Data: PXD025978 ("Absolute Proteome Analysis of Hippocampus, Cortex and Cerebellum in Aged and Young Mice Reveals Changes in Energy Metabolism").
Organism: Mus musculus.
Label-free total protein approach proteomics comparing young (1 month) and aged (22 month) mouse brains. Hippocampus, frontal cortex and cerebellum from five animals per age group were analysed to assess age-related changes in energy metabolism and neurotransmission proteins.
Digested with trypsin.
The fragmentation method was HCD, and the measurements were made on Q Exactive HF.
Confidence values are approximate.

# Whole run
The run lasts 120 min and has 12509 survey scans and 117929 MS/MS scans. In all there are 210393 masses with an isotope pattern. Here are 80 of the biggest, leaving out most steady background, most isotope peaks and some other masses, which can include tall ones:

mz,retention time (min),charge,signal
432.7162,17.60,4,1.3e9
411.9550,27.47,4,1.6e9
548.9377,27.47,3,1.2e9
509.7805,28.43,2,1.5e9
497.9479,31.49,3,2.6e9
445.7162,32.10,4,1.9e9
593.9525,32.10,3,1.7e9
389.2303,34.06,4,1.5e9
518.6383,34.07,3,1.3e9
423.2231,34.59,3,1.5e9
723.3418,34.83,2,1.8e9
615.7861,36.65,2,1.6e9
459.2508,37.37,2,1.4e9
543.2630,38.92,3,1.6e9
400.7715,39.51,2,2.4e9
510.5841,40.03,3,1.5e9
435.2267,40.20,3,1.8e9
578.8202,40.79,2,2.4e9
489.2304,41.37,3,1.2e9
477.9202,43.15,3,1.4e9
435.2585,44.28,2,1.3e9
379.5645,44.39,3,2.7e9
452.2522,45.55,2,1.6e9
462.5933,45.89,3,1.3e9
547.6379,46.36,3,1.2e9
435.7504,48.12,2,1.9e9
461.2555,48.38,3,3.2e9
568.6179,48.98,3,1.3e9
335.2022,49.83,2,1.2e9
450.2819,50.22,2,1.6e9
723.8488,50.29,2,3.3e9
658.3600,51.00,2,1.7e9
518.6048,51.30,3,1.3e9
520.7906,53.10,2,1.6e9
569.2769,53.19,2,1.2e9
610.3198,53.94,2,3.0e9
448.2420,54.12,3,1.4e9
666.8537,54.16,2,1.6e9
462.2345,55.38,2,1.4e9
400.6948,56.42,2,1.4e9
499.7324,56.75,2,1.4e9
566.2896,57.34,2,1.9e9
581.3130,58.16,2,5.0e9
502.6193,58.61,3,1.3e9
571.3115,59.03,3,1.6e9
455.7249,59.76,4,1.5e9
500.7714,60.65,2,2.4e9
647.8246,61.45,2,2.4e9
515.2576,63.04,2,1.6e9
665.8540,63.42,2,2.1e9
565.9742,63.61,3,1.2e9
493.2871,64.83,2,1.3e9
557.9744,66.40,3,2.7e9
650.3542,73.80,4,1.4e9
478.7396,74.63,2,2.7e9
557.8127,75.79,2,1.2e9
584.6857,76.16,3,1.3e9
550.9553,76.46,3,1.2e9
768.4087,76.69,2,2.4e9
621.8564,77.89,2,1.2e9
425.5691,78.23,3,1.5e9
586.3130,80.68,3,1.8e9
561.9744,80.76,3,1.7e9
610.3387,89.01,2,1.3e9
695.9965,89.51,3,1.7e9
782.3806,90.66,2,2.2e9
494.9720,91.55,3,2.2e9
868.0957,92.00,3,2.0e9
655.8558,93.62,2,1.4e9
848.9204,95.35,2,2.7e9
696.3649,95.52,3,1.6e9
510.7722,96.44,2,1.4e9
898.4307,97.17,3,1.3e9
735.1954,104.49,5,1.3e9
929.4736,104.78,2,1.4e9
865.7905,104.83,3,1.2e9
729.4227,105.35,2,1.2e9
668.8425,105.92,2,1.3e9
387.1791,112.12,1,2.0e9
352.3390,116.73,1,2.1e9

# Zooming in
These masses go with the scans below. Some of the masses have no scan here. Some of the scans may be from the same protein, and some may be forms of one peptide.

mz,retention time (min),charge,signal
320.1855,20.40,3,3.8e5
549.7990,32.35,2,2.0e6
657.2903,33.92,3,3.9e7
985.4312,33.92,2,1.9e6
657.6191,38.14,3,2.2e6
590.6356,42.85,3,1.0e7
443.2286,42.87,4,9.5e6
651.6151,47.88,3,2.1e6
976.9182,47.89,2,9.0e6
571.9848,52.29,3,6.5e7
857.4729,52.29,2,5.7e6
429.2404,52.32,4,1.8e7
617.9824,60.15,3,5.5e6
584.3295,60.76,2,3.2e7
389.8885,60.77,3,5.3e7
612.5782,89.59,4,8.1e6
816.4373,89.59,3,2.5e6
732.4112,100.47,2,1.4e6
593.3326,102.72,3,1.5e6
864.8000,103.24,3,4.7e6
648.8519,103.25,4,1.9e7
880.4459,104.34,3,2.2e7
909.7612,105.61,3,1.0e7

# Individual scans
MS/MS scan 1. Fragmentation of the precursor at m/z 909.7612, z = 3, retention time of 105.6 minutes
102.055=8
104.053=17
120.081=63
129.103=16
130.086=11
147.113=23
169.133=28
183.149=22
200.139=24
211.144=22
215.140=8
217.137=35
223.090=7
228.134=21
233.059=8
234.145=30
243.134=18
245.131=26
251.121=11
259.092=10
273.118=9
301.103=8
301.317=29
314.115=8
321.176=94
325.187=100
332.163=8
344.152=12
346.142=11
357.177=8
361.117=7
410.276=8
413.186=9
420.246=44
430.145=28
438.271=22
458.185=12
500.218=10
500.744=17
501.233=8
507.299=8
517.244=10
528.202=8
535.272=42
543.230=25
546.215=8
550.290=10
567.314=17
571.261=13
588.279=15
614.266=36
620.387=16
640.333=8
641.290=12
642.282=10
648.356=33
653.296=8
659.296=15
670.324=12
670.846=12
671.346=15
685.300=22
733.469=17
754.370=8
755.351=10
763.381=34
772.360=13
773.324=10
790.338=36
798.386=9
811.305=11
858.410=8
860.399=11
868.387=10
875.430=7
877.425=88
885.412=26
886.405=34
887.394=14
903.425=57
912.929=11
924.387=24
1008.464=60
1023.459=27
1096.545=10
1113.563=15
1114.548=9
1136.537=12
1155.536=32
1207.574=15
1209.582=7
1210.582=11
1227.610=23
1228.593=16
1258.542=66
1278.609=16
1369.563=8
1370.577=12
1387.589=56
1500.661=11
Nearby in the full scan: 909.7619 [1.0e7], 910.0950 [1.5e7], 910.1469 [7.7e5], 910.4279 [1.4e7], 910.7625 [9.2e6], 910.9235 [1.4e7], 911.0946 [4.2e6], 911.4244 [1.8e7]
Fragment annotation:
- 147.113: y1 +K
- 234.145: y2 +S
- 321.176: y3 +S
- 420.246: y4 +V
- 535.272: y5 +D
- 648.356: y6 +L
- 763.381: y7 +D
- 877.425: y8 +N
- 1008.464: y9 +M
- 1155.536: y10 +F
- 1258.542: y11 +C
- 1387.589: y12 +E
- 1500.661: y13 +I
- 912.929: y16(2+) +PLN
- 245.131: b2 +LM
- 332.163: b3 +S
- 517.244: b5 +AN
- 588.279: b6 +A
- 790.338: b8 +SD
- 903.425: b9 +L
- 1113.563: b11 +PL
- 1227.610: b12 +N
- 129.103: y1-H2O
- 130.086: y1-NH3
- 860.399: y8-NH3
- 1369.563: y12-H2O
- 500.218: b5-NH3
- 885.412: b9-H2O
- 886.405: b9-NH3
- 1209.582: b12-H2O
- 1210.582: b12-NH3
- 217.137: a2
- 875.430: a9
- 183.149: internal LP-CO
- 200.139: internal LN-CO
- 211.144: internal LP
- 215.140: internal IE-CO
- 228.134: internal LN
- 233.059: internal EC
- 243.134: internal IE
- 273.118: internal SAN
- 325.187: internal PLN
- 346.142: internal IEC
- 357.177: internal NIE
- 361.117: internal MND
- 438.271: internal LPLN
- 458.185: internal NDLD
- 567.314: internal PLNIE
- 670.324: internal PLNIEC
- 102.055: E immonium
- 104.053: M immonium
- 120.081: F immonium
- 1370.577: y12-H2O M+1
Call: LMSANASDLPLNIECFMNDLDVSSK
Match probability: 99%
Source protein: Heat shock 70 kDa protein 4L (Hspa4l, P48722)

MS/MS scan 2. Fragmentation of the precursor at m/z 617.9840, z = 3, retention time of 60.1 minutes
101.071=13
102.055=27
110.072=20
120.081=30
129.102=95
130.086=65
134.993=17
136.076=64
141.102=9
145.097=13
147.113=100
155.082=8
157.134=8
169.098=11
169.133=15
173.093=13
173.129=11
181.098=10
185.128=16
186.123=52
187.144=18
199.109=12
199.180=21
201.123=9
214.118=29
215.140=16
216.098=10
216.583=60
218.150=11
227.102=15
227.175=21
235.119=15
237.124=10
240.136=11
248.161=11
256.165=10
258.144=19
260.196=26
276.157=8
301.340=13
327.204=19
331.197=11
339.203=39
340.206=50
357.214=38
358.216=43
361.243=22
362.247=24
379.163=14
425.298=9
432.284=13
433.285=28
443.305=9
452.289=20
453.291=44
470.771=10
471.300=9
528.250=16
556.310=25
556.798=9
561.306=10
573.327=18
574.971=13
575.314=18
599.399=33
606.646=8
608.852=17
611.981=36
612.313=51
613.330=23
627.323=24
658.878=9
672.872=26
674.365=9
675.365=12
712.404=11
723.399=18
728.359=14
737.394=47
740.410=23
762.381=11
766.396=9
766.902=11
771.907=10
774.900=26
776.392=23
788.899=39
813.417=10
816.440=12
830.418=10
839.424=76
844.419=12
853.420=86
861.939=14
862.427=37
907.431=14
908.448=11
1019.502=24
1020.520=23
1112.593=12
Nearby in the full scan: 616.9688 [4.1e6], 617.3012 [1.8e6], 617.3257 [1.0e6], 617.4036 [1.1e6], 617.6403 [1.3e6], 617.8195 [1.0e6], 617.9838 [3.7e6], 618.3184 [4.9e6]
Fragment annotation:
- 147.113: y1 +K
- 276.157: y2 +E
- 379.163: y3 +C
- 574.971: y14(3+)
- 470.771: b8(2+)
- 608.852: b10(2+) +LY
- 672.872: b11(2+) +Q
- 737.394: b12(2+) +E
- 788.899: b13(2+) +C
- 853.420: b14(2+) +E
- 129.102: y1-H2O
- 130.086: y1-NH3
- 258.144: y2-H2O
- 674.365: y11-H2O(2+)
- 844.419: b14-H2O(2+)
- 102.055: a1
- 216.098: a2
- 611.981: precursor-H2O(3+)
- 612.313: precursor-NH3(3+)
- 101.071: Q immonium
- 136.076: Y immonium
Call: ENSRALLRLYQECEK
Match probability: 99%
Source protein: Heat shock 70 kDa protein 4L (Hspa4l, P48722)

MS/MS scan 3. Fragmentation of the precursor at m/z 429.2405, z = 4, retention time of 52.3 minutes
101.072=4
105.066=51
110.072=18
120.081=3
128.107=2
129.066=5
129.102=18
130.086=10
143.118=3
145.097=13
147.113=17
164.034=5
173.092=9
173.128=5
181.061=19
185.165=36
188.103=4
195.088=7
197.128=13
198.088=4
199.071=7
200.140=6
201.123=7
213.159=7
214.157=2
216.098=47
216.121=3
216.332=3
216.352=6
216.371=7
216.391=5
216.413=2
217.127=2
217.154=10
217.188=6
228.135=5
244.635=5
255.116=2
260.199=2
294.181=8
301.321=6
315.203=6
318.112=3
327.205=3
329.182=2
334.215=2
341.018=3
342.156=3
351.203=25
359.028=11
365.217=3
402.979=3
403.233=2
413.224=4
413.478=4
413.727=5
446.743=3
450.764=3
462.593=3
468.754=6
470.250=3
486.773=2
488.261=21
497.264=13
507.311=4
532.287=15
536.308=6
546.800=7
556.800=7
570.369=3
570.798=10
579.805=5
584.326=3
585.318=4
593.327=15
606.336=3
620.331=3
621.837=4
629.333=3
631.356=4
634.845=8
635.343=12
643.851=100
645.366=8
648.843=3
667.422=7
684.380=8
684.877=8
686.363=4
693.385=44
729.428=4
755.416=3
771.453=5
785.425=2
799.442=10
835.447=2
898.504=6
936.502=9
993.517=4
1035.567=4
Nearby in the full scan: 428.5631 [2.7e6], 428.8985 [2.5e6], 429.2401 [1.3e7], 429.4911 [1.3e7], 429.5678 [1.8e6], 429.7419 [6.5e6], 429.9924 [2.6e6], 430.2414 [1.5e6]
Fragment annotation:
- 147.113: y1 +K
- 294.181: y2 +F
- 351.203: y3 +G
- 488.261: y4 +H
- 244.635: y4(2+)
- 486.773: y8(2+)
- 536.308: y9(2+) +V
- 593.327: y10(2+) +N
- 643.851: y11(2+) +T
- 693.385: y12(2+) +V
- 462.593: y12(3+)
- 216.098: b2 +SQ
- 329.182: b3 +I
- 898.504: b8
- 129.102: y1-H2O
- 130.086: y1-NH3
- 470.250: y4-H2O
- 684.380: y6-H2O
- 634.845: y11-H2O(2+)
- 635.343: y11-NH3(2+)
- 684.877: y12-NH3(2+)
- 198.088: b2-H2O
- 199.071: b2-NH3
- 188.103: a2
- 173.128: internal VT-CO
- 185.165: internal IV-CO
- 195.088: internal HG
- 201.123: internal VT
- 213.159: internal IV
- 342.156: internal HGF
- 101.072: Q immonium
- 110.072: H immonium
- 120.081: F immonium
Call: SQIVTNVRNTIHGFK
Match probability: 99%
Source protein: Heat shock 70 kDa protein 4L (Hspa4l, P48722)

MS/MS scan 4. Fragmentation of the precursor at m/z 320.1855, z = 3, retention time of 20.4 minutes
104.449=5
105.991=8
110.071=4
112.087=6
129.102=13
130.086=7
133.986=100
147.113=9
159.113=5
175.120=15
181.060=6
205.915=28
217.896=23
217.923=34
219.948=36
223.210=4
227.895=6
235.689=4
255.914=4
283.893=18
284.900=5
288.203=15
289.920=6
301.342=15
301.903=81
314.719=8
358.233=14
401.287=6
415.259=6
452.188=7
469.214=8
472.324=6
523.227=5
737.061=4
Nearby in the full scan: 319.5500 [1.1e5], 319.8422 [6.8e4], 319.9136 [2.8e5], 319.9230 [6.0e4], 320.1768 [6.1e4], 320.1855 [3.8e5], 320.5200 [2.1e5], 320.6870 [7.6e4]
Fragment annotation:
- 175.120: y1 +R
- 288.203: y2 +L
- 401.287: y3 +L
- 472.324: y4 +A
- 314.719: y5(2+) +R
- 358.233: y6(2+) +S
- 415.259: y7(2+) +N
- 469.214: b4-H2O
- 112.087: R-NH3 immonium
Call: ENSRALLR
Match probability: 90%
Source protein: Heat shock 70 kDa protein 4L (Hspa4l, P48722)

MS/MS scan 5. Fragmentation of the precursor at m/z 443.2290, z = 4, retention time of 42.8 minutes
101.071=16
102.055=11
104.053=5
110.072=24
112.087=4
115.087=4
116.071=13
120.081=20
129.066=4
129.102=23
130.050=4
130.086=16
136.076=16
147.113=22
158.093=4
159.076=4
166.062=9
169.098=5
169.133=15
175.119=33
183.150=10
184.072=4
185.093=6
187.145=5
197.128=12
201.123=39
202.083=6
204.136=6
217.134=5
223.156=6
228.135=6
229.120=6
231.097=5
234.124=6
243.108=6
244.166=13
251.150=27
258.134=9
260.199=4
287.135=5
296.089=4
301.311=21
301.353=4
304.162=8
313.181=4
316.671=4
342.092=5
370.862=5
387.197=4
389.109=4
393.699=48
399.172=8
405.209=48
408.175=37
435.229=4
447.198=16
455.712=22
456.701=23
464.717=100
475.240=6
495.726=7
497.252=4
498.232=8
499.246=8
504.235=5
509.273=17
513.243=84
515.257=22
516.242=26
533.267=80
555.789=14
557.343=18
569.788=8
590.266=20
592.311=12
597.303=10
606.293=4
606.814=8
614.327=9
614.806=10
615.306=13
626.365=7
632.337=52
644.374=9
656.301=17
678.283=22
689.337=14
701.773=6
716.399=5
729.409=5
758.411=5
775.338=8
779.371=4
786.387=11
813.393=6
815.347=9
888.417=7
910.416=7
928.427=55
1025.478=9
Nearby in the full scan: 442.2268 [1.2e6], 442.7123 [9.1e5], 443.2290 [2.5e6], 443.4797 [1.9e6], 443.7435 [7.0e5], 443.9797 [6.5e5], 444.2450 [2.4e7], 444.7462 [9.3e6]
Fragment annotation:
- 175.119: y1 +R
- 304.162: y2 +E
- 405.209: y3 +T
- 533.267: y4 +Q
- 632.337: y5 +V
- 316.671: y5(2+)
- 251.150: b2 +LH
- 813.393: b7
- 928.427: b8 +D
- 464.717: b8(2+)
- 1025.478: b9 +P
- 513.243: b9(2+)
- 569.788: b10(2+) +I
- 158.093: y1-NH3
- 287.135: y2-NH3
- 387.197: y3-H2O
- 515.257: y4-H2O
- 516.242: y4-NH3
- 258.134: y4-H2O(2+)
- 614.327: y5-H2O
- 615.306: y5-NH3
- 910.416: b8-H2O
- 455.712: b8-H2O(2+)
- 504.235: b9-H2O(2+)
- 223.156: a2
- 228.135: internal VQ
- 231.097: internal TE
- 101.071: Q immonium
- 102.055: E immonium
- 110.072: H immonium
- 112.087: R-NH3 immonium
- 120.081: F immonium
Call: LHGRSFDDPIVQTER
Match probability: 99%
Source protein: Heat shock 70 kDa protein 4L (Hspa4l, P48722)

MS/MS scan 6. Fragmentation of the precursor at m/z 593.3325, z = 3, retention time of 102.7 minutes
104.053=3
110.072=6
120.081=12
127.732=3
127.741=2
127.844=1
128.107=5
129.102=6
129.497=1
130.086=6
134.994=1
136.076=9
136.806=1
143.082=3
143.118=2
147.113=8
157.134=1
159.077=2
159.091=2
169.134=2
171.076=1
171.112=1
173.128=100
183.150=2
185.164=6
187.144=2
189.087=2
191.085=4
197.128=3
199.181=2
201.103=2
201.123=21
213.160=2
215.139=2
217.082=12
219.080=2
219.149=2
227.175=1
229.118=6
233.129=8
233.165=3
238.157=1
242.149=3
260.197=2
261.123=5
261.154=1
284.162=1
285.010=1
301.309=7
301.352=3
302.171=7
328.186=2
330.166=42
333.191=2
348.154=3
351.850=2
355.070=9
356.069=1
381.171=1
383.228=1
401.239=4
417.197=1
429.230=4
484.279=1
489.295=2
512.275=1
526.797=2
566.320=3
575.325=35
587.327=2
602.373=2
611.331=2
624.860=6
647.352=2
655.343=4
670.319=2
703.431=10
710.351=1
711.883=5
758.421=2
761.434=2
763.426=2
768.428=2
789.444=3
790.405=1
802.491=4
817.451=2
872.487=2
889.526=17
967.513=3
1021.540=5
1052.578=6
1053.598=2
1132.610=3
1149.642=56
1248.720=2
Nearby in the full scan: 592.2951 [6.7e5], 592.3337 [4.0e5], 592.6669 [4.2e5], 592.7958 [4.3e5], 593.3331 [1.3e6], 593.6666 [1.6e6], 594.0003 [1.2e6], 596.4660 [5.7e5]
Fragment annotation:
- 147.113: y1 +K
- 333.191: y2 +W
- 489.295: y3 +R
- 602.373: y4 +L
- 703.431: y5 +T
- 802.491: y6 +V
- 889.526: y7 +S
- 1052.578: y8 +Y
- 526.797: y8(2+)
- 1149.642: y9 +P
- 575.325: y9(2+)
- 1248.720: y10 +V
- 624.860: y10(2+)
- 789.444: y13(2+) +TDL
- 201.123: b2 +SI
- 302.171: b3 +T
- 417.197: b4 +D
- 129.102: y1-H2O
- 130.086: y1-NH3
- 872.487: y7-NH3
- 1132.610: y9-NH3
- 566.320: y9-H2O(2+)
- 284.162: b3-H2O
- 512.275: b5-H2O
- 611.331: b6-H2O
- 173.128: a2
- 587.327: precursor-H2O(3+)
- 169.134: internal VP-CO
- 185.164: internal LV-CO
- 187.144: internal IT-CO
- 189.087: internal TD-CO
- 197.128: internal VP
- 213.160: internal LV
- 215.139: internal IT
- 217.082: internal TD
- 229.118: internal DL
- 233.129: internal PY-CO
- 261.123: internal PY
- 328.186: internal DLV
- 330.166: internal ITD
- 348.154: internal PYS
- 401.239: internal SVTL
- 136.076: Y immonium
- 159.091: W immonium
Call: SITDLVPYSVTLRWK
Match probability: 99%
Source protein: Heat shock 70 kDa protein 4L (Hspa4l, P48722)

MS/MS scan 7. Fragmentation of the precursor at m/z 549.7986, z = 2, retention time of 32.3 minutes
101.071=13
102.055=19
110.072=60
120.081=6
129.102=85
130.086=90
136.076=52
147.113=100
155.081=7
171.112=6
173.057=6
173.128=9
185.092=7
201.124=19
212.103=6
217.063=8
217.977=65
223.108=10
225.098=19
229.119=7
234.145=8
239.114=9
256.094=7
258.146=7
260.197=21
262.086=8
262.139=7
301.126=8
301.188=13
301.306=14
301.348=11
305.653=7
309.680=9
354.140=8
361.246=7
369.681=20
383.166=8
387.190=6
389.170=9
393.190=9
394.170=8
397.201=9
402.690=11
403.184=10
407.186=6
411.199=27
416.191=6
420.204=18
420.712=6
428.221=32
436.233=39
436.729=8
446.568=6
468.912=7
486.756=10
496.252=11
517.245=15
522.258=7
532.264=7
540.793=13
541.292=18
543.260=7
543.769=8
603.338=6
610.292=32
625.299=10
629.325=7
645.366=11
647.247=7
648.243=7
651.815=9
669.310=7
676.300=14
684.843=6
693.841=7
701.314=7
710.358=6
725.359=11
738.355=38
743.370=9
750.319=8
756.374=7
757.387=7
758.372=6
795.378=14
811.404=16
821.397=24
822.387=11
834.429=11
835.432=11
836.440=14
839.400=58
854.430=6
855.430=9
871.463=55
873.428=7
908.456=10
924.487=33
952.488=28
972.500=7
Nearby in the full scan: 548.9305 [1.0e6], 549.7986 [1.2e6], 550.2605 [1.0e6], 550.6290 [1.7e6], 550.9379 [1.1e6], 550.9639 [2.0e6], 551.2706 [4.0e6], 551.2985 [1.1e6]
Fragment annotation:
- 147.113: y1 +K
- 260.197: y2 +I
- 361.246: y3 +T
- 383.166: b3 +[-17.0265]-QDR
- 496.252: b4 +I
- 610.292: b5 +N
- 305.653: b5(2+)
- 738.355: b6 +Q
- 369.681: b6(2+)
- 839.400: b7 +T
- 420.204: b7(2+)
- 952.488: b8 +I
- 129.102: y1-H2O
- 130.086: y1-NH3
- 821.397: b7-H2O
- 411.199: b7-H2O(2+)
- 710.358: a6
- 811.404: a7
- 924.487: a8
- 540.793: precursor-H2O(2+)
- 541.292: precursor-NH3(2+)
- 101.071: Q immonium
Call: [-17.0265]-QDRINQTIK
Match probability: 99%
Source protein: Heat shock 70 kDa protein 4L (Hspa4l, P48722)

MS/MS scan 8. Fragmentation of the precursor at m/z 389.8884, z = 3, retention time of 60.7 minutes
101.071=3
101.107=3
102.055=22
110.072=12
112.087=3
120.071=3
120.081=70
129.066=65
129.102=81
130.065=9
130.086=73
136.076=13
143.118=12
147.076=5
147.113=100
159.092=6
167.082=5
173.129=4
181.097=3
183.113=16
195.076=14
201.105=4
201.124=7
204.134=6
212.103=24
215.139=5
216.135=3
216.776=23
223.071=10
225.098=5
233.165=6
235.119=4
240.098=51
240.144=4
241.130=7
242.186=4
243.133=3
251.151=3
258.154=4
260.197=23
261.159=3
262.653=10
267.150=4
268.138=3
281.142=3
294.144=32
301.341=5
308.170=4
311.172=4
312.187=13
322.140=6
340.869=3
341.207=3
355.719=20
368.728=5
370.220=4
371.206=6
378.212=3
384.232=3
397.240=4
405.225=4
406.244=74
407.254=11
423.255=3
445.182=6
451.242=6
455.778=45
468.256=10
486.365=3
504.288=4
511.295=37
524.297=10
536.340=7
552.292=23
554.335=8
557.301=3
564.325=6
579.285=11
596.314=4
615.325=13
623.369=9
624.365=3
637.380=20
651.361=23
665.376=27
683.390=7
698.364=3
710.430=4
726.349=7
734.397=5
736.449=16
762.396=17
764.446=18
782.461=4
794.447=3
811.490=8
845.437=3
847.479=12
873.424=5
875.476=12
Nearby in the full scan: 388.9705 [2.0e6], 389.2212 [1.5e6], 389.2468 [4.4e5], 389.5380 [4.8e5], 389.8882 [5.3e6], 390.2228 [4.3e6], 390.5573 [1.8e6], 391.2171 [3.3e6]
Fragment annotation:
- 147.113: y1 +K
- 260.197: y2 +L
- 204.134: y3(2+) +F
- 554.335: y4 +F
- 710.430: y5 +R
- 355.719: y5(2+)
- 811.490: y6 +T
- 406.244: y6(2+)
- 455.778: y7(2+) +V
- 129.102: y1-H2O
- 130.086: y1-NH3
- 242.186: y2-H2O
- 794.447: y6-NH3
- 397.240: y6-H2O(2+)
- 511.295: y8-NH3(2+)
- 240.098: b2-H2O
- 596.314: b5-H2O
- 102.055: a1
- 173.129: internal VT-CO
- 183.113: internal VT-H2O
- 201.124: internal VT
- 233.165: internal FL-CO
- 240.144: internal TR-H2O
- 258.154: internal TR
- 261.159: internal FL
- 405.225: internal TRF
- 451.242: internal RFF
- 552.292: internal TRFF
- 564.325: internal RFFL
- 101.071: Q immonium
- 101.107: K immonium
- 112.087: R-NH3 immonium
- 120.081: F immonium
Call: EQVTRFFLK
Match probability: 99%
Source protein: Heat shock 70 kDa protein 4L (Hspa4l, P48722)

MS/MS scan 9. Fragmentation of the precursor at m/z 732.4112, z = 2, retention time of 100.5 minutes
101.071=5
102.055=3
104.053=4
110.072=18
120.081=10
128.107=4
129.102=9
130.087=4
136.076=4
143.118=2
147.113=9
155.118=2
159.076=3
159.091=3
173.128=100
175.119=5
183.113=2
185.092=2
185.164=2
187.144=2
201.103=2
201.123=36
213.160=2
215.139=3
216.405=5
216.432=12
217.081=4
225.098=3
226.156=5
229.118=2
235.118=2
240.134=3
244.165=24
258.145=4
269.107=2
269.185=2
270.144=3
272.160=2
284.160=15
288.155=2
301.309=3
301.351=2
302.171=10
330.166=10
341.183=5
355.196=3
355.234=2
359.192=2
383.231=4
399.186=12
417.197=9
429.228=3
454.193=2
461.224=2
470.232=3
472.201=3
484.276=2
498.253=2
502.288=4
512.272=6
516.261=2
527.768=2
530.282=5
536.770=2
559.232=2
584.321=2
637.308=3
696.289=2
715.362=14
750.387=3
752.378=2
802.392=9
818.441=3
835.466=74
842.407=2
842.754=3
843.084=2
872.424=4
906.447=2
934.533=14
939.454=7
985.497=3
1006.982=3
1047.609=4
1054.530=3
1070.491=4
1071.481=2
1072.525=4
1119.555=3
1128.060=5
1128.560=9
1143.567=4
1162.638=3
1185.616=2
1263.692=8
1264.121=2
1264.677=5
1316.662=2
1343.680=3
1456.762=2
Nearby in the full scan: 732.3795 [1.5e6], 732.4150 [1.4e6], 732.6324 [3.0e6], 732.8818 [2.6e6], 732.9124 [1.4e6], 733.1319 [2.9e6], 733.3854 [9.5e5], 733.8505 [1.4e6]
Compared with scan 6, this peptide measures about 314.17 Da lighter. The peaks in common include that scan's b2, b3 and b4. Shifted by that mass: that scan's y9 to 835.466 (y7 here), y10 to 934.533 (y8 here).
Fragment annotation:
- 175.119: y1 +R
- 835.466: y7
- 934.533: y8 +V
- 1047.609: y9 +L
- 1162.638: y10 +D
- 1263.692: y11 +T
- 201.123: b2 +SI
- 302.171: b3 +T
- 417.197: b4 +D
- 530.282: b5 +L
- 818.441: y7-NH3
- 183.113: b2-H2O
- 284.160: b3-H2O
- 399.186: b4-H2O
- 512.272: b5-H2O
- 173.128: a2
- 502.288: a5
- 185.164: internal LV-CO
- 187.144: internal IT-CO
- 213.160: internal LV
- 215.139: internal IT
- 217.081: internal TD
- 229.118: internal DL
- 270.144: internal SVT-H2O
- 288.155: internal SVT
- 330.166: internal ITD
- 136.076: Y immonium
Call: SITDLVPYSVTLR
Match probability: 99%
Source protein: Heat shock 70 kDa protein 4L (Hspa4l, P48722)

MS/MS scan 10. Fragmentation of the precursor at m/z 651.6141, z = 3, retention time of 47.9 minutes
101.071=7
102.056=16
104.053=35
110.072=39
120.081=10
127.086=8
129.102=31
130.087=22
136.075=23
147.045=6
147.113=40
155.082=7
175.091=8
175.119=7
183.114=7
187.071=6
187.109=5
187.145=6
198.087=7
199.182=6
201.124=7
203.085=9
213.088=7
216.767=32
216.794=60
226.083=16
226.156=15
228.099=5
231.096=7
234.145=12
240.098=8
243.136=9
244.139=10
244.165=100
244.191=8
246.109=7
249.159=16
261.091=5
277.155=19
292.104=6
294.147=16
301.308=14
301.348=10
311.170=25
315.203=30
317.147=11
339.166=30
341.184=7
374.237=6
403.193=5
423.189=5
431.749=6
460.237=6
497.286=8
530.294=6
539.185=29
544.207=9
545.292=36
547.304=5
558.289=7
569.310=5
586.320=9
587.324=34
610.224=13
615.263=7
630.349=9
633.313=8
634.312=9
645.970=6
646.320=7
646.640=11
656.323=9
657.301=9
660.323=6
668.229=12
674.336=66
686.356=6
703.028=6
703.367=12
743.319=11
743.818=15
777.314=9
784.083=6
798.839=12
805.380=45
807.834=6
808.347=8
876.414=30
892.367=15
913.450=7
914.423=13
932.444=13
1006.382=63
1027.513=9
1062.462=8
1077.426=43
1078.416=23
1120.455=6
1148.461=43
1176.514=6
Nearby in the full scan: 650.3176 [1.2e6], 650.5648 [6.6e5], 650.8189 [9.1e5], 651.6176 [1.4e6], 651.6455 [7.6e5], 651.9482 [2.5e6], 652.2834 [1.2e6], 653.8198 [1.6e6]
Fragment annotation:
- 147.113: y1 +K
- 244.165: y2 +P
- 315.203: y3 +A
- 545.292: y5 +TE
- 674.336: y6 +E
- 805.380: y7 +M
- 403.193: y7(2+)
- 876.414: y8 +A
- 1176.514: y11 +NDA
- 657.301: y12(2+) +H
- 743.319: y14(2+) +GD
- 807.834: y15(2+) +E
- 226.083: b2 +[-17.0265]-QN
- 339.166: b3 +L
- 777.314: b7
- 1006.382: b9 +ND
- 1077.426: b10 +A
- 1148.461: b11 +A
- 129.102: y1-H2O
- 130.087: y1-NH3
- 226.156: y2-H2O
- 656.323: y6-H2O
- 798.839: y15-H2O(2+)
- 198.087: a2
- 311.170: a3
- 175.091: internal AM-CO
- 187.071: internal EG
- 203.085: internal AM
- 213.088: internal ET-H2O
- 231.096: internal ET
- 243.136: internal LE
- 261.091: internal ME
- 101.071: Q immonium
- 102.056: E immonium
- 104.053: M immonium
- 110.072: H immonium
- 743.818: y14(2+) M+1
Call: [-17.0265]-QNLEGDHNDAAMETEAPK
Match probability: 99%
Source protein: Heat shock 70 kDa protein 4L (Hspa4l, P48722)

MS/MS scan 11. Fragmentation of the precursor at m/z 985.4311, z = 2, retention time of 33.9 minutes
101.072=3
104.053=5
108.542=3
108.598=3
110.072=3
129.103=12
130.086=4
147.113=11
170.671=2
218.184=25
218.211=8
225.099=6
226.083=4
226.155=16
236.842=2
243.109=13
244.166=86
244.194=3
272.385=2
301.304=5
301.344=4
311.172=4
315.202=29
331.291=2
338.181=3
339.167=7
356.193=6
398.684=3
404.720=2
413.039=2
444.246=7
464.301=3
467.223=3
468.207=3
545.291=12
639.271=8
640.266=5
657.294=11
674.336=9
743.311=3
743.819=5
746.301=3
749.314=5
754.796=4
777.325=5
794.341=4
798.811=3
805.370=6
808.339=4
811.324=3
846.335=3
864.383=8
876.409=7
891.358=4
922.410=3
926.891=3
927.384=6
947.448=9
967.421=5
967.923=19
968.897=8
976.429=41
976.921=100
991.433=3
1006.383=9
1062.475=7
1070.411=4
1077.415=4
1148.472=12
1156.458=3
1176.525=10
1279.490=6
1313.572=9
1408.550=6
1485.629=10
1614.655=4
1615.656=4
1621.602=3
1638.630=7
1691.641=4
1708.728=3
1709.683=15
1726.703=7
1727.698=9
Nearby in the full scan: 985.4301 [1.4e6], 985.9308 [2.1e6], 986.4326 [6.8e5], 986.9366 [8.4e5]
Relative to scan 10, the neutral mass is about 17.03 Da heavier. The peaks in common include that scan's y2, y3, y5, y6, y7, y8, y11 and y14(2+). Moved by the same mass: that scan's b2 to 243.109, b3 to 356.193, b7 to 794.341.
Fragment annotation:
- 147.113: y1 +K
- 244.166: y2 +P
- 315.202: y3 +A
- 444.246: y4 +E
- 545.291: y5 +T
- 674.336: y6 +E
- 805.370: y7 +M
- 876.409: y8 +A
- 947.448: y9 +A
- 1062.475: y10 +D
- 1176.525: y11 +N
- 1313.572: y12 +H
- 1485.629: y14 +GD
- 743.311: y14(2+)
- 1614.655: y15 +E
- 864.383: y16(2+) +L
- 243.109: b2 +QN
- 356.193: b3 +L
- 657.294: b6 +EGD
- 794.341: b7 +H
- 1726.703: b16
- 129.103: y1-H2O
- 130.086: y1-NH3
- 226.155: y2-H2O
- 225.099: b2-H2O
- 226.083: b2-NH3
- 338.181: b3-H2O
- 339.167: b3-NH3
- 467.223: b4-H2O
- 468.207: b4-NH3
- 639.271: b6-H2O
- 640.266: b6-NH3
- 777.325: b7-NH3
- 891.358: b8-NH3
- 1006.383: b9-NH3
- 1077.415: b10-NH3
- 1148.472: b11-NH3
- 1279.490: b12-NH3
- 1408.550: b13-NH3
- 754.796: b14-H2O(2+)
- 1638.630: b15-NH3
- 1709.683: b16-NH3
- 101.072: a1
- 976.429: precursor-H2O(2+)
- 976.921: precursor-NH3(2+)
- 104.053: M immonium
- 110.072: H immonium
- 743.819: y14(2+) M+1
- 1615.656: y15 M+1
- 1727.698: b16 M+1
Call: QNLEGDHNDAAMETEAPK
Match probability: 99%
Source protein: Heat shock 70 kDa protein 4L (Hspa4l, P48722)

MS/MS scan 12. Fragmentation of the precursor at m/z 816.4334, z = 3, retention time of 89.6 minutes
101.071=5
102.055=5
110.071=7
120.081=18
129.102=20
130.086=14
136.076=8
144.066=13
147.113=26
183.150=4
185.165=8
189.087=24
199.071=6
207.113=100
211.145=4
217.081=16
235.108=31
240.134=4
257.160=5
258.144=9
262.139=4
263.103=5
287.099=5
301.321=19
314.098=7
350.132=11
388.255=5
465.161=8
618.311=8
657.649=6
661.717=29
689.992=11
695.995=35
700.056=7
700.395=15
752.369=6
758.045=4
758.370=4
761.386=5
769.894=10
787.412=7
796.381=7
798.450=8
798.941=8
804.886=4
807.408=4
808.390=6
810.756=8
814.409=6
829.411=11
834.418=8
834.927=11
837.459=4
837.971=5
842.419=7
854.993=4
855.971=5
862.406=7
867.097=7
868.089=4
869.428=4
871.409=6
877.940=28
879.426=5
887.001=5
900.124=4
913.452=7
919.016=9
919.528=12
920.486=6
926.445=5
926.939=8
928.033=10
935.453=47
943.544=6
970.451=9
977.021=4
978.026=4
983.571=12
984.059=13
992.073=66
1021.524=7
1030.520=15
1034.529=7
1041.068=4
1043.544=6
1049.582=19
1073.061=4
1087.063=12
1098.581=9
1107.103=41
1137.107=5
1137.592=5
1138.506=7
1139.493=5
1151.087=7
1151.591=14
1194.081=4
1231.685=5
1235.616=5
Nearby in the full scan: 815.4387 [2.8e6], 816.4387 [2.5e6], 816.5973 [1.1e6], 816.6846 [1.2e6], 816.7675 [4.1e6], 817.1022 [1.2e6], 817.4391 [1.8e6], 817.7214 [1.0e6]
Fragment annotation:
- 147.113: y1 +K
- 388.255: y3 +LQ
- 837.459: y13(2+)
- 887.001: y14(2+) +V
- 943.544: y15(2+) +I
- 992.073: y16(2+) +P
- 1049.582: y17(2+) +D
- 700.056: y17(3+)
- 1107.103: y18(2+) +D
- 235.108: b2 +SF
- 350.132: b3 +D
- 465.161: b4 +D
- 1030.520: b17(2+)
- 1087.063: b18(2+) +L
- 1151.087: b19(2+) +Q
- 129.102: y1-H2O
- 130.086: y1-NH3
- 257.160: y2-H2O
- 258.144: y2-NH3
- 983.571: y16-NH3(2+)
- 1041.068: y17-NH3(2+)
- 1098.581: y18-NH3(2+)
- 1021.524: b17-H2O(2+)
- 207.113: a2
- 810.756: precursor-NH3(3+)
- 101.071: Q immonium
- 102.055: E immonium
- 120.081: F immonium
- 136.076: Y immonium
- 700.395: y17(3+) M+1
- 1151.591: b19(2+) M+1
Call: SFDDPIVQTERIRLPYELQK
Match probability: 90%
Source protein: Heat shock 70 kDa protein 4L (Hspa4l, P48722)

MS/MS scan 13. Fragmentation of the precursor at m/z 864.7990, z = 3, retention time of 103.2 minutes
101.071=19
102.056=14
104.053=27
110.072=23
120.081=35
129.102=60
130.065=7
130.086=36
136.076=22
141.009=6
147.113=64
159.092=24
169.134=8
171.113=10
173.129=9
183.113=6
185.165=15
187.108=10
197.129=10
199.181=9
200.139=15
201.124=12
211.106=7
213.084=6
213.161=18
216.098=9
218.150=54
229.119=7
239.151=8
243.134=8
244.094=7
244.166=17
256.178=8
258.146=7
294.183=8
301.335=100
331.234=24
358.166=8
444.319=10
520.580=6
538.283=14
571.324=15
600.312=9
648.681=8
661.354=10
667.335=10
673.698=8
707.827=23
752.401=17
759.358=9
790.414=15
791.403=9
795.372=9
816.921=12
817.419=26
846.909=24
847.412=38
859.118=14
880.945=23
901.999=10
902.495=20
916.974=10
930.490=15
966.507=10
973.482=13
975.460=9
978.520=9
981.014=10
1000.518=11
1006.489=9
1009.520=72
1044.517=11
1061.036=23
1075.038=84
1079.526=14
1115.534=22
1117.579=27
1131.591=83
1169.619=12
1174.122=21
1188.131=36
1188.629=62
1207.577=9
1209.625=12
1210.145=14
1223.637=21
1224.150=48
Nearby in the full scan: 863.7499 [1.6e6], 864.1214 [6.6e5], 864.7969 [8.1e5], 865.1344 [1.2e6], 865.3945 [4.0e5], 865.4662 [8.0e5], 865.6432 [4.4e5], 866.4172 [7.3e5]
Fragment annotation:
- 147.113: y1 +K
- 218.150: y2 +A
- 331.234: y3 +L
- 444.319: y4 +L
- 901.999: y16(2+)
- 966.507: y17(2+) +E
- 256.178: b2 +VR
- 661.354: b5 +YLE
- 790.414: b6 +E
- 538.283: b8(2+) +ER
- 752.401: b12(2+)
- 816.921: b13(2+) +E
- 880.945: b14(2+) +Q
- 930.490: b15(2+) +V
- 981.014: b16(2+) +T
- 1009.520: b17(2+) +G
- 1075.038: b18(2+) +M
- 1131.591: b19(2+) +L
- 1188.131: b20(2+) +L
- 1223.637: b21(2+) +A
- 129.102: y1-H2O
- 130.086: y1-NH3
- 200.139: y2-H2O
- 201.124: y2-NH3
- 239.151: b2-NH3
- 120.081: b2-NH3(2+)
- 1000.518: b17-H2O(2+)
- 859.118: precursor-NH3(3+)
- 243.134: internal LE
- 258.146: internal VTG
- 101.071: Q immonium
- 102.056: E immonium
- 104.053: M immonium
- 136.076: Y immonium
- 902.495: y16(2+) M+1
- 1188.629: b20(2+) M+1
Call: VRYLEEERPFAIEQVTGMLLAK
Match probability: 99%
Source protein: Heat shock 70 kDa protein 4L (Hspa4l, P48722)

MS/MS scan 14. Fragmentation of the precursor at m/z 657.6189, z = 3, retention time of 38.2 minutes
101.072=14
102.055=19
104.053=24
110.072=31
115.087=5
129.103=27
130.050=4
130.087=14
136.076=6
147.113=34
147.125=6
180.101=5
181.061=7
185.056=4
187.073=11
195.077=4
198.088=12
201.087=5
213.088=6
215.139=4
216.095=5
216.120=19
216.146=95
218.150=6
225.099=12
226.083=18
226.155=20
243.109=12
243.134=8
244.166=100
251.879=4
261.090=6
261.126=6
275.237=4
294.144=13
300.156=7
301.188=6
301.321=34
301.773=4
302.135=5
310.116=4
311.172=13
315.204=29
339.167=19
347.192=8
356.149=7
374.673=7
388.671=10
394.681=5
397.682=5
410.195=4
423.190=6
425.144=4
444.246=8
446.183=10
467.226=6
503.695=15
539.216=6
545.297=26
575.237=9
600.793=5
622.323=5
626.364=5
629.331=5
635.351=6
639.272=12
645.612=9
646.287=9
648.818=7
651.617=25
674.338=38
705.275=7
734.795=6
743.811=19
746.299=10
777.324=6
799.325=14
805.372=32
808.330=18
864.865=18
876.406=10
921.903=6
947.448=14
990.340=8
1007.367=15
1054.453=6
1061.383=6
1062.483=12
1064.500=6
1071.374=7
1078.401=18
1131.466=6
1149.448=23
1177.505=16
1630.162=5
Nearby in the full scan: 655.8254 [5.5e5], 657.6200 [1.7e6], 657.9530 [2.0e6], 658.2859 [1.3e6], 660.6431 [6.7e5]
Compared with scan 11, the neutral mass is about 0.99 Da heavier. The peaks in common include that scan's y3, y4, y5, y6, y7, y8, y9 and y10. Shifted by that mass, divided by the ion's charge: scan 11's y11 to 1177.505, y14(2+) to 743.811, y16(2+) to 864.865.
Fragment annotation:
- 147.113: y1 +K
- 244.166: y2 +P
- 315.204: y3 +A
- 444.246: y4 +E
- 545.297: y5 +T
- 674.338: y6 +E
- 805.372: y7 +M
- 876.406: y8 +A
- 947.448: y9 +A
- 1062.483: y10 +D
- 1177.505: y11 +N[+0.9840]
- 743.811: y14(2+) +GDH
- 808.330: y15(2+) +E
- 864.865: y16(2+) +L
- 921.903: y17(2+) +N
- 243.109: b2 +QN
- 397.682: b7(2+)
- 129.103: y1-H2O
- 130.087: y1-NH3
- 226.155: y2-H2O
- 394.681: y7-NH3(2+)
- 734.795: y14-H2O(2+)
- 799.325: y15-H2O(2+)
- 225.099: b2-H2O
- 226.083: b2-NH3
- 339.167: b3-NH3
- 467.226: b4-H2O
- 639.272: b6-H2O
- 777.324: b7-NH3
- 388.671: b7-H2O(2+)
- 446.183: b8-H2O(2+)
- 1007.367: b9-NH3
- 503.695: b9-H2O(2+)
- 1078.401: b10-NH3
- 539.216: b10-H2O(2+)
- 1149.448: b11-NH3
- 575.237: b11-NH3(2+)
- 705.275: b13-NH3(2+)
- 101.072: a1
- 651.617: precursor-H2O(3+)
- 187.073: internal EG
- 201.087: internal EA
- 215.139: internal LE-CO
- 243.134: internal LE
- 261.090: internal ME
- 300.156: internal LEG
- 302.135: internal TEA
- 310.116: internal GDH
- 425.144: internal GDHN[+0.9840]
- 102.055: E immonium
- 104.053: M immonium
- 110.072: H immonium
Call: QNLEGDHN[+0.9840]DAAMETEAPK
Match probability: 98%
Source protein: Heat shock 70 kDa protein 4L (Hspa4l, P48722)

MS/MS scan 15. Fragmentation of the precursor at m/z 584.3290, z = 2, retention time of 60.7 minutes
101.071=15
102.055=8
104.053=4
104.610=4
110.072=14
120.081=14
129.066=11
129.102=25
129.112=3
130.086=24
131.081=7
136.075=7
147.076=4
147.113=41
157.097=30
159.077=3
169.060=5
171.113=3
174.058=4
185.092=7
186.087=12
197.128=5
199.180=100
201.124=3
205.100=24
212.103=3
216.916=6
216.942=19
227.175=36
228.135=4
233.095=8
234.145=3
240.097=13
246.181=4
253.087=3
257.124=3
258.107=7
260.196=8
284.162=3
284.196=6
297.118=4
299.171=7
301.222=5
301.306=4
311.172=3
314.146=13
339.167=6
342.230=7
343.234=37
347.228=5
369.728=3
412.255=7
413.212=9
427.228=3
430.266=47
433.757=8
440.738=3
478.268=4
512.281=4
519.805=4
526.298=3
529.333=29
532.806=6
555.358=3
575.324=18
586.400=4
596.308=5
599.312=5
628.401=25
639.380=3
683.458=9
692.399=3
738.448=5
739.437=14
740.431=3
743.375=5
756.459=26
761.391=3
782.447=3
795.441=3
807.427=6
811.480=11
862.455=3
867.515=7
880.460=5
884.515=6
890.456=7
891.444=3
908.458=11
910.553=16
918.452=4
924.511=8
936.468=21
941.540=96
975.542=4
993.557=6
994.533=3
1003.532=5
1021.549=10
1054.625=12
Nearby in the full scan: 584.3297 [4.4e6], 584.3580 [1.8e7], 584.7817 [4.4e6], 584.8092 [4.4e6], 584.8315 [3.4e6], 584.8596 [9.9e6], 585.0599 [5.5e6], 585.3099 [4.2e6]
The same neutral mass as scan 8, at another charge and at about the same time. Shared peaks include that scan's y1, y2 and y6.
Fragment annotation:
- 147.113: y1 +K
- 260.196: y2 +L
- 811.480: y6
- 910.553: y7 +V
- 519.805: y8(2+) +Q
- 258.107: b2 +EQ
- 761.391: b6
- 908.458: b7 +F
- 1021.549: b8 +L
- 129.102: y1-H2O
- 130.086: y1-NH3
- 240.097: b2-H2O
- 339.167: b3-H2O
- 596.308: b5-H2O
- 743.375: b6-H2O
- 890.456: b7-H2O
- 1003.532: b8-H2O
- 102.055: a1
- 880.460: a7
- 575.324: precursor-H2O(2+)
- 101.071: Q immonium
- 120.081: F immonium
- 129.112: R immonium
Call: EQVTRFFLK
Match probability: 99%
Source protein: Heat shock 70 kDa protein 4L (Hspa4l, P48722)
Probable co-eluting peptide: LLGQQVVSPVK, 2+, precursor 584.36. Ions: b2 227.175, y2 246.181, b3 284.196, y3 343.234, b4 412.255, y4 430.266, y5 529.333, y6 628.401, b6 639.380, b7 738.448, y7 756.459, y8 884.515, y9 941.540, y10 1054.625

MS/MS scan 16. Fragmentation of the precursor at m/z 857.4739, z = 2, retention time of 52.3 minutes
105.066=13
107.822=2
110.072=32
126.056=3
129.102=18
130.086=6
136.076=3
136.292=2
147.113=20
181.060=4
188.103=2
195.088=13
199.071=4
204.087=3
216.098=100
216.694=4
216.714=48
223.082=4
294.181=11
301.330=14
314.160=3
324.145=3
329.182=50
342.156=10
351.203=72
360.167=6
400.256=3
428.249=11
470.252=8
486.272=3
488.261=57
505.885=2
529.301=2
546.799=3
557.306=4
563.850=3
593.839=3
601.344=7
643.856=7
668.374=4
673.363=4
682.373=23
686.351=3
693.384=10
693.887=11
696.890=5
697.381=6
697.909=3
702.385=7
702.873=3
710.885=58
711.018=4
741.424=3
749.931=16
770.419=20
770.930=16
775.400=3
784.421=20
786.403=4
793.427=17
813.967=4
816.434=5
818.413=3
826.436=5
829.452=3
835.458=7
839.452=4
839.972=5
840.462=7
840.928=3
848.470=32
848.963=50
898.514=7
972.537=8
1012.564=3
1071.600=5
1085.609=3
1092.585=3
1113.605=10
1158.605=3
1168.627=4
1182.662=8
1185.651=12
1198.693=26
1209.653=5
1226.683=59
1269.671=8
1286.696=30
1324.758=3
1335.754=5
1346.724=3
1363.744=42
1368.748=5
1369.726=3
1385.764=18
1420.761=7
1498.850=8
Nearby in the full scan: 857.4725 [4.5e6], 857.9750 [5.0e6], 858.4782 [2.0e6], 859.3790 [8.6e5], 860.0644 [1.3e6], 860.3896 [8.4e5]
Same neutral mass as scan 3, at another charge and at about the same time. The peaks in common include that scan's b3, b8, y1, y2, y3, y4, y11(2+) and y12(2+).
Fragment annotation:
- 147.113: y1 +K
- 294.181: y2 +F
- 351.203: y3 +G
- 488.261: y4 +H
- 601.344: y5 +I
- 702.385: y6 +T
- 816.434: y7 +N
- 972.537: y8 +R
- 1071.600: y9 +V
- 1185.651: y10 +N
- 1286.696: y11 +T
- 643.856: y11(2+)
- 1385.764: y12 +V
- 693.384: y12(2+)
- 1498.850: y13 +I
- 749.931: y13(2+)
- 813.967: y14(2+) +Q
- 216.098: b2 +SQ
- 329.182: b3 +I
- 428.249: b4 +V
- 529.301: b5 +T
- 898.514: b8 +NVR
- 1012.564: b9 +N
- 1113.605: b10 +T
- 557.306: b10(2+)
- 1226.683: b11 +I
- 1363.744: b12 +H
- 682.373: b12(2+)
- 1420.761: b13 +G
- 710.885: b13(2+)
- 784.421: b14(2+) +F
- 129.102: y1-H2O
- 130.086: y1-NH3
- 470.252: y4-H2O
- 1168.627: y10-NH3
- 1269.671: y11-NH3
- 1368.748: y12-NH3
- 741.424: y13-NH3(2+)
- 199.071: b2-NH3
- 1209.653: b11-NH3
- 1346.724: b12-NH3
- 673.363: b12-H2O(2+)
- 188.103: a2
- 400.256: a4
- 1085.609: a10
- 1198.693: a11
- 1335.754: a12
- 848.470: precursor-H2O(2+)
- 848.963: precursor-NH3(2+)
- 195.088: internal HG
- 342.156: internal HGF
- 110.072: H immonium
- 693.887: y12(2+) M+1
Call: SQIVTNVRNTIHGFK
Match probability: 99%
Source protein: Heat shock 70 kDa protein 4L (Hspa4l, P48722)

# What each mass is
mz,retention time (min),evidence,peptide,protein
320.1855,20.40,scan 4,ENSRALLR,Hspa4l
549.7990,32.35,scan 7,[-17.0265]-QDRINQTIK,Hspa4l
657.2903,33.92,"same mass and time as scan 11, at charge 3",QNLEGDHNDAAMETEAPK,Hspa4l
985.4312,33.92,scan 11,QNLEGDHNDAAMETEAPK,Hspa4l
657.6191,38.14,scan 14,QNLEGDHN[+0.9840]DAAMETEAPK,Hspa4l
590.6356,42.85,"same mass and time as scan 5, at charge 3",LHGRSFDDPIVQTER,Hspa4l
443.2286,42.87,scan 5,LHGRSFDDPIVQTER,Hspa4l
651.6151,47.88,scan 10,[-17.0265]-QNLEGDHNDAAMETEAPK,Hspa4l
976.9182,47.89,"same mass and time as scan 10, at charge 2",[-17.0265]-QNLEGDHNDAAMETEAPK,Hspa4l
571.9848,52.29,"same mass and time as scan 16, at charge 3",SQIVTNVRNTIHGFK,Hspa4l
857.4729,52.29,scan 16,SQIVTNVRNTIHGFK,Hspa4l
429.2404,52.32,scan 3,SQIVTNVRNTIHGFK,Hspa4l
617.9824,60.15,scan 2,ENSRALLRLYQECEK,Hspa4l
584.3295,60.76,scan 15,EQVTRFFLK,Hspa4l
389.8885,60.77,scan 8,EQVTRFFLK,Hspa4l
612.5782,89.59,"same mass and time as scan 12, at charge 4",SFDDPIVQTERIRLPYELQK,Hspa4l
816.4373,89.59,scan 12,SFDDPIVQTERIRLPYELQK,Hspa4l
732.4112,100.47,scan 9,SITDLVPYSVTLR,Hspa4l
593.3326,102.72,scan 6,SITDLVPYSVTLRWK,Hspa4l
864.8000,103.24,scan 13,VRYLEEERPFAIEQVTGMLLAK,Hspa4l
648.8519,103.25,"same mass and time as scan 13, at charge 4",VRYLEEERPFAIEQVTGMLLAK,Hspa4l
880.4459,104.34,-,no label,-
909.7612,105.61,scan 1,LMSANASDLPLNIECFMNDLDVSSK,Hspa4l

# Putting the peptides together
- Scans 1, 2, 3, 4, 5, 6, 7, 8, 9, 10, 11, 12, 13, 14, 15 and 16: 12 peptides of Heat shock 70 kDa protein 4L (Hspa4l, P48722). These scans cover residues 54-68, 70-93, 103-124, 258-272, 276-300, 352-360, 393-407, 501-518 and 565-573 of its 838 residues.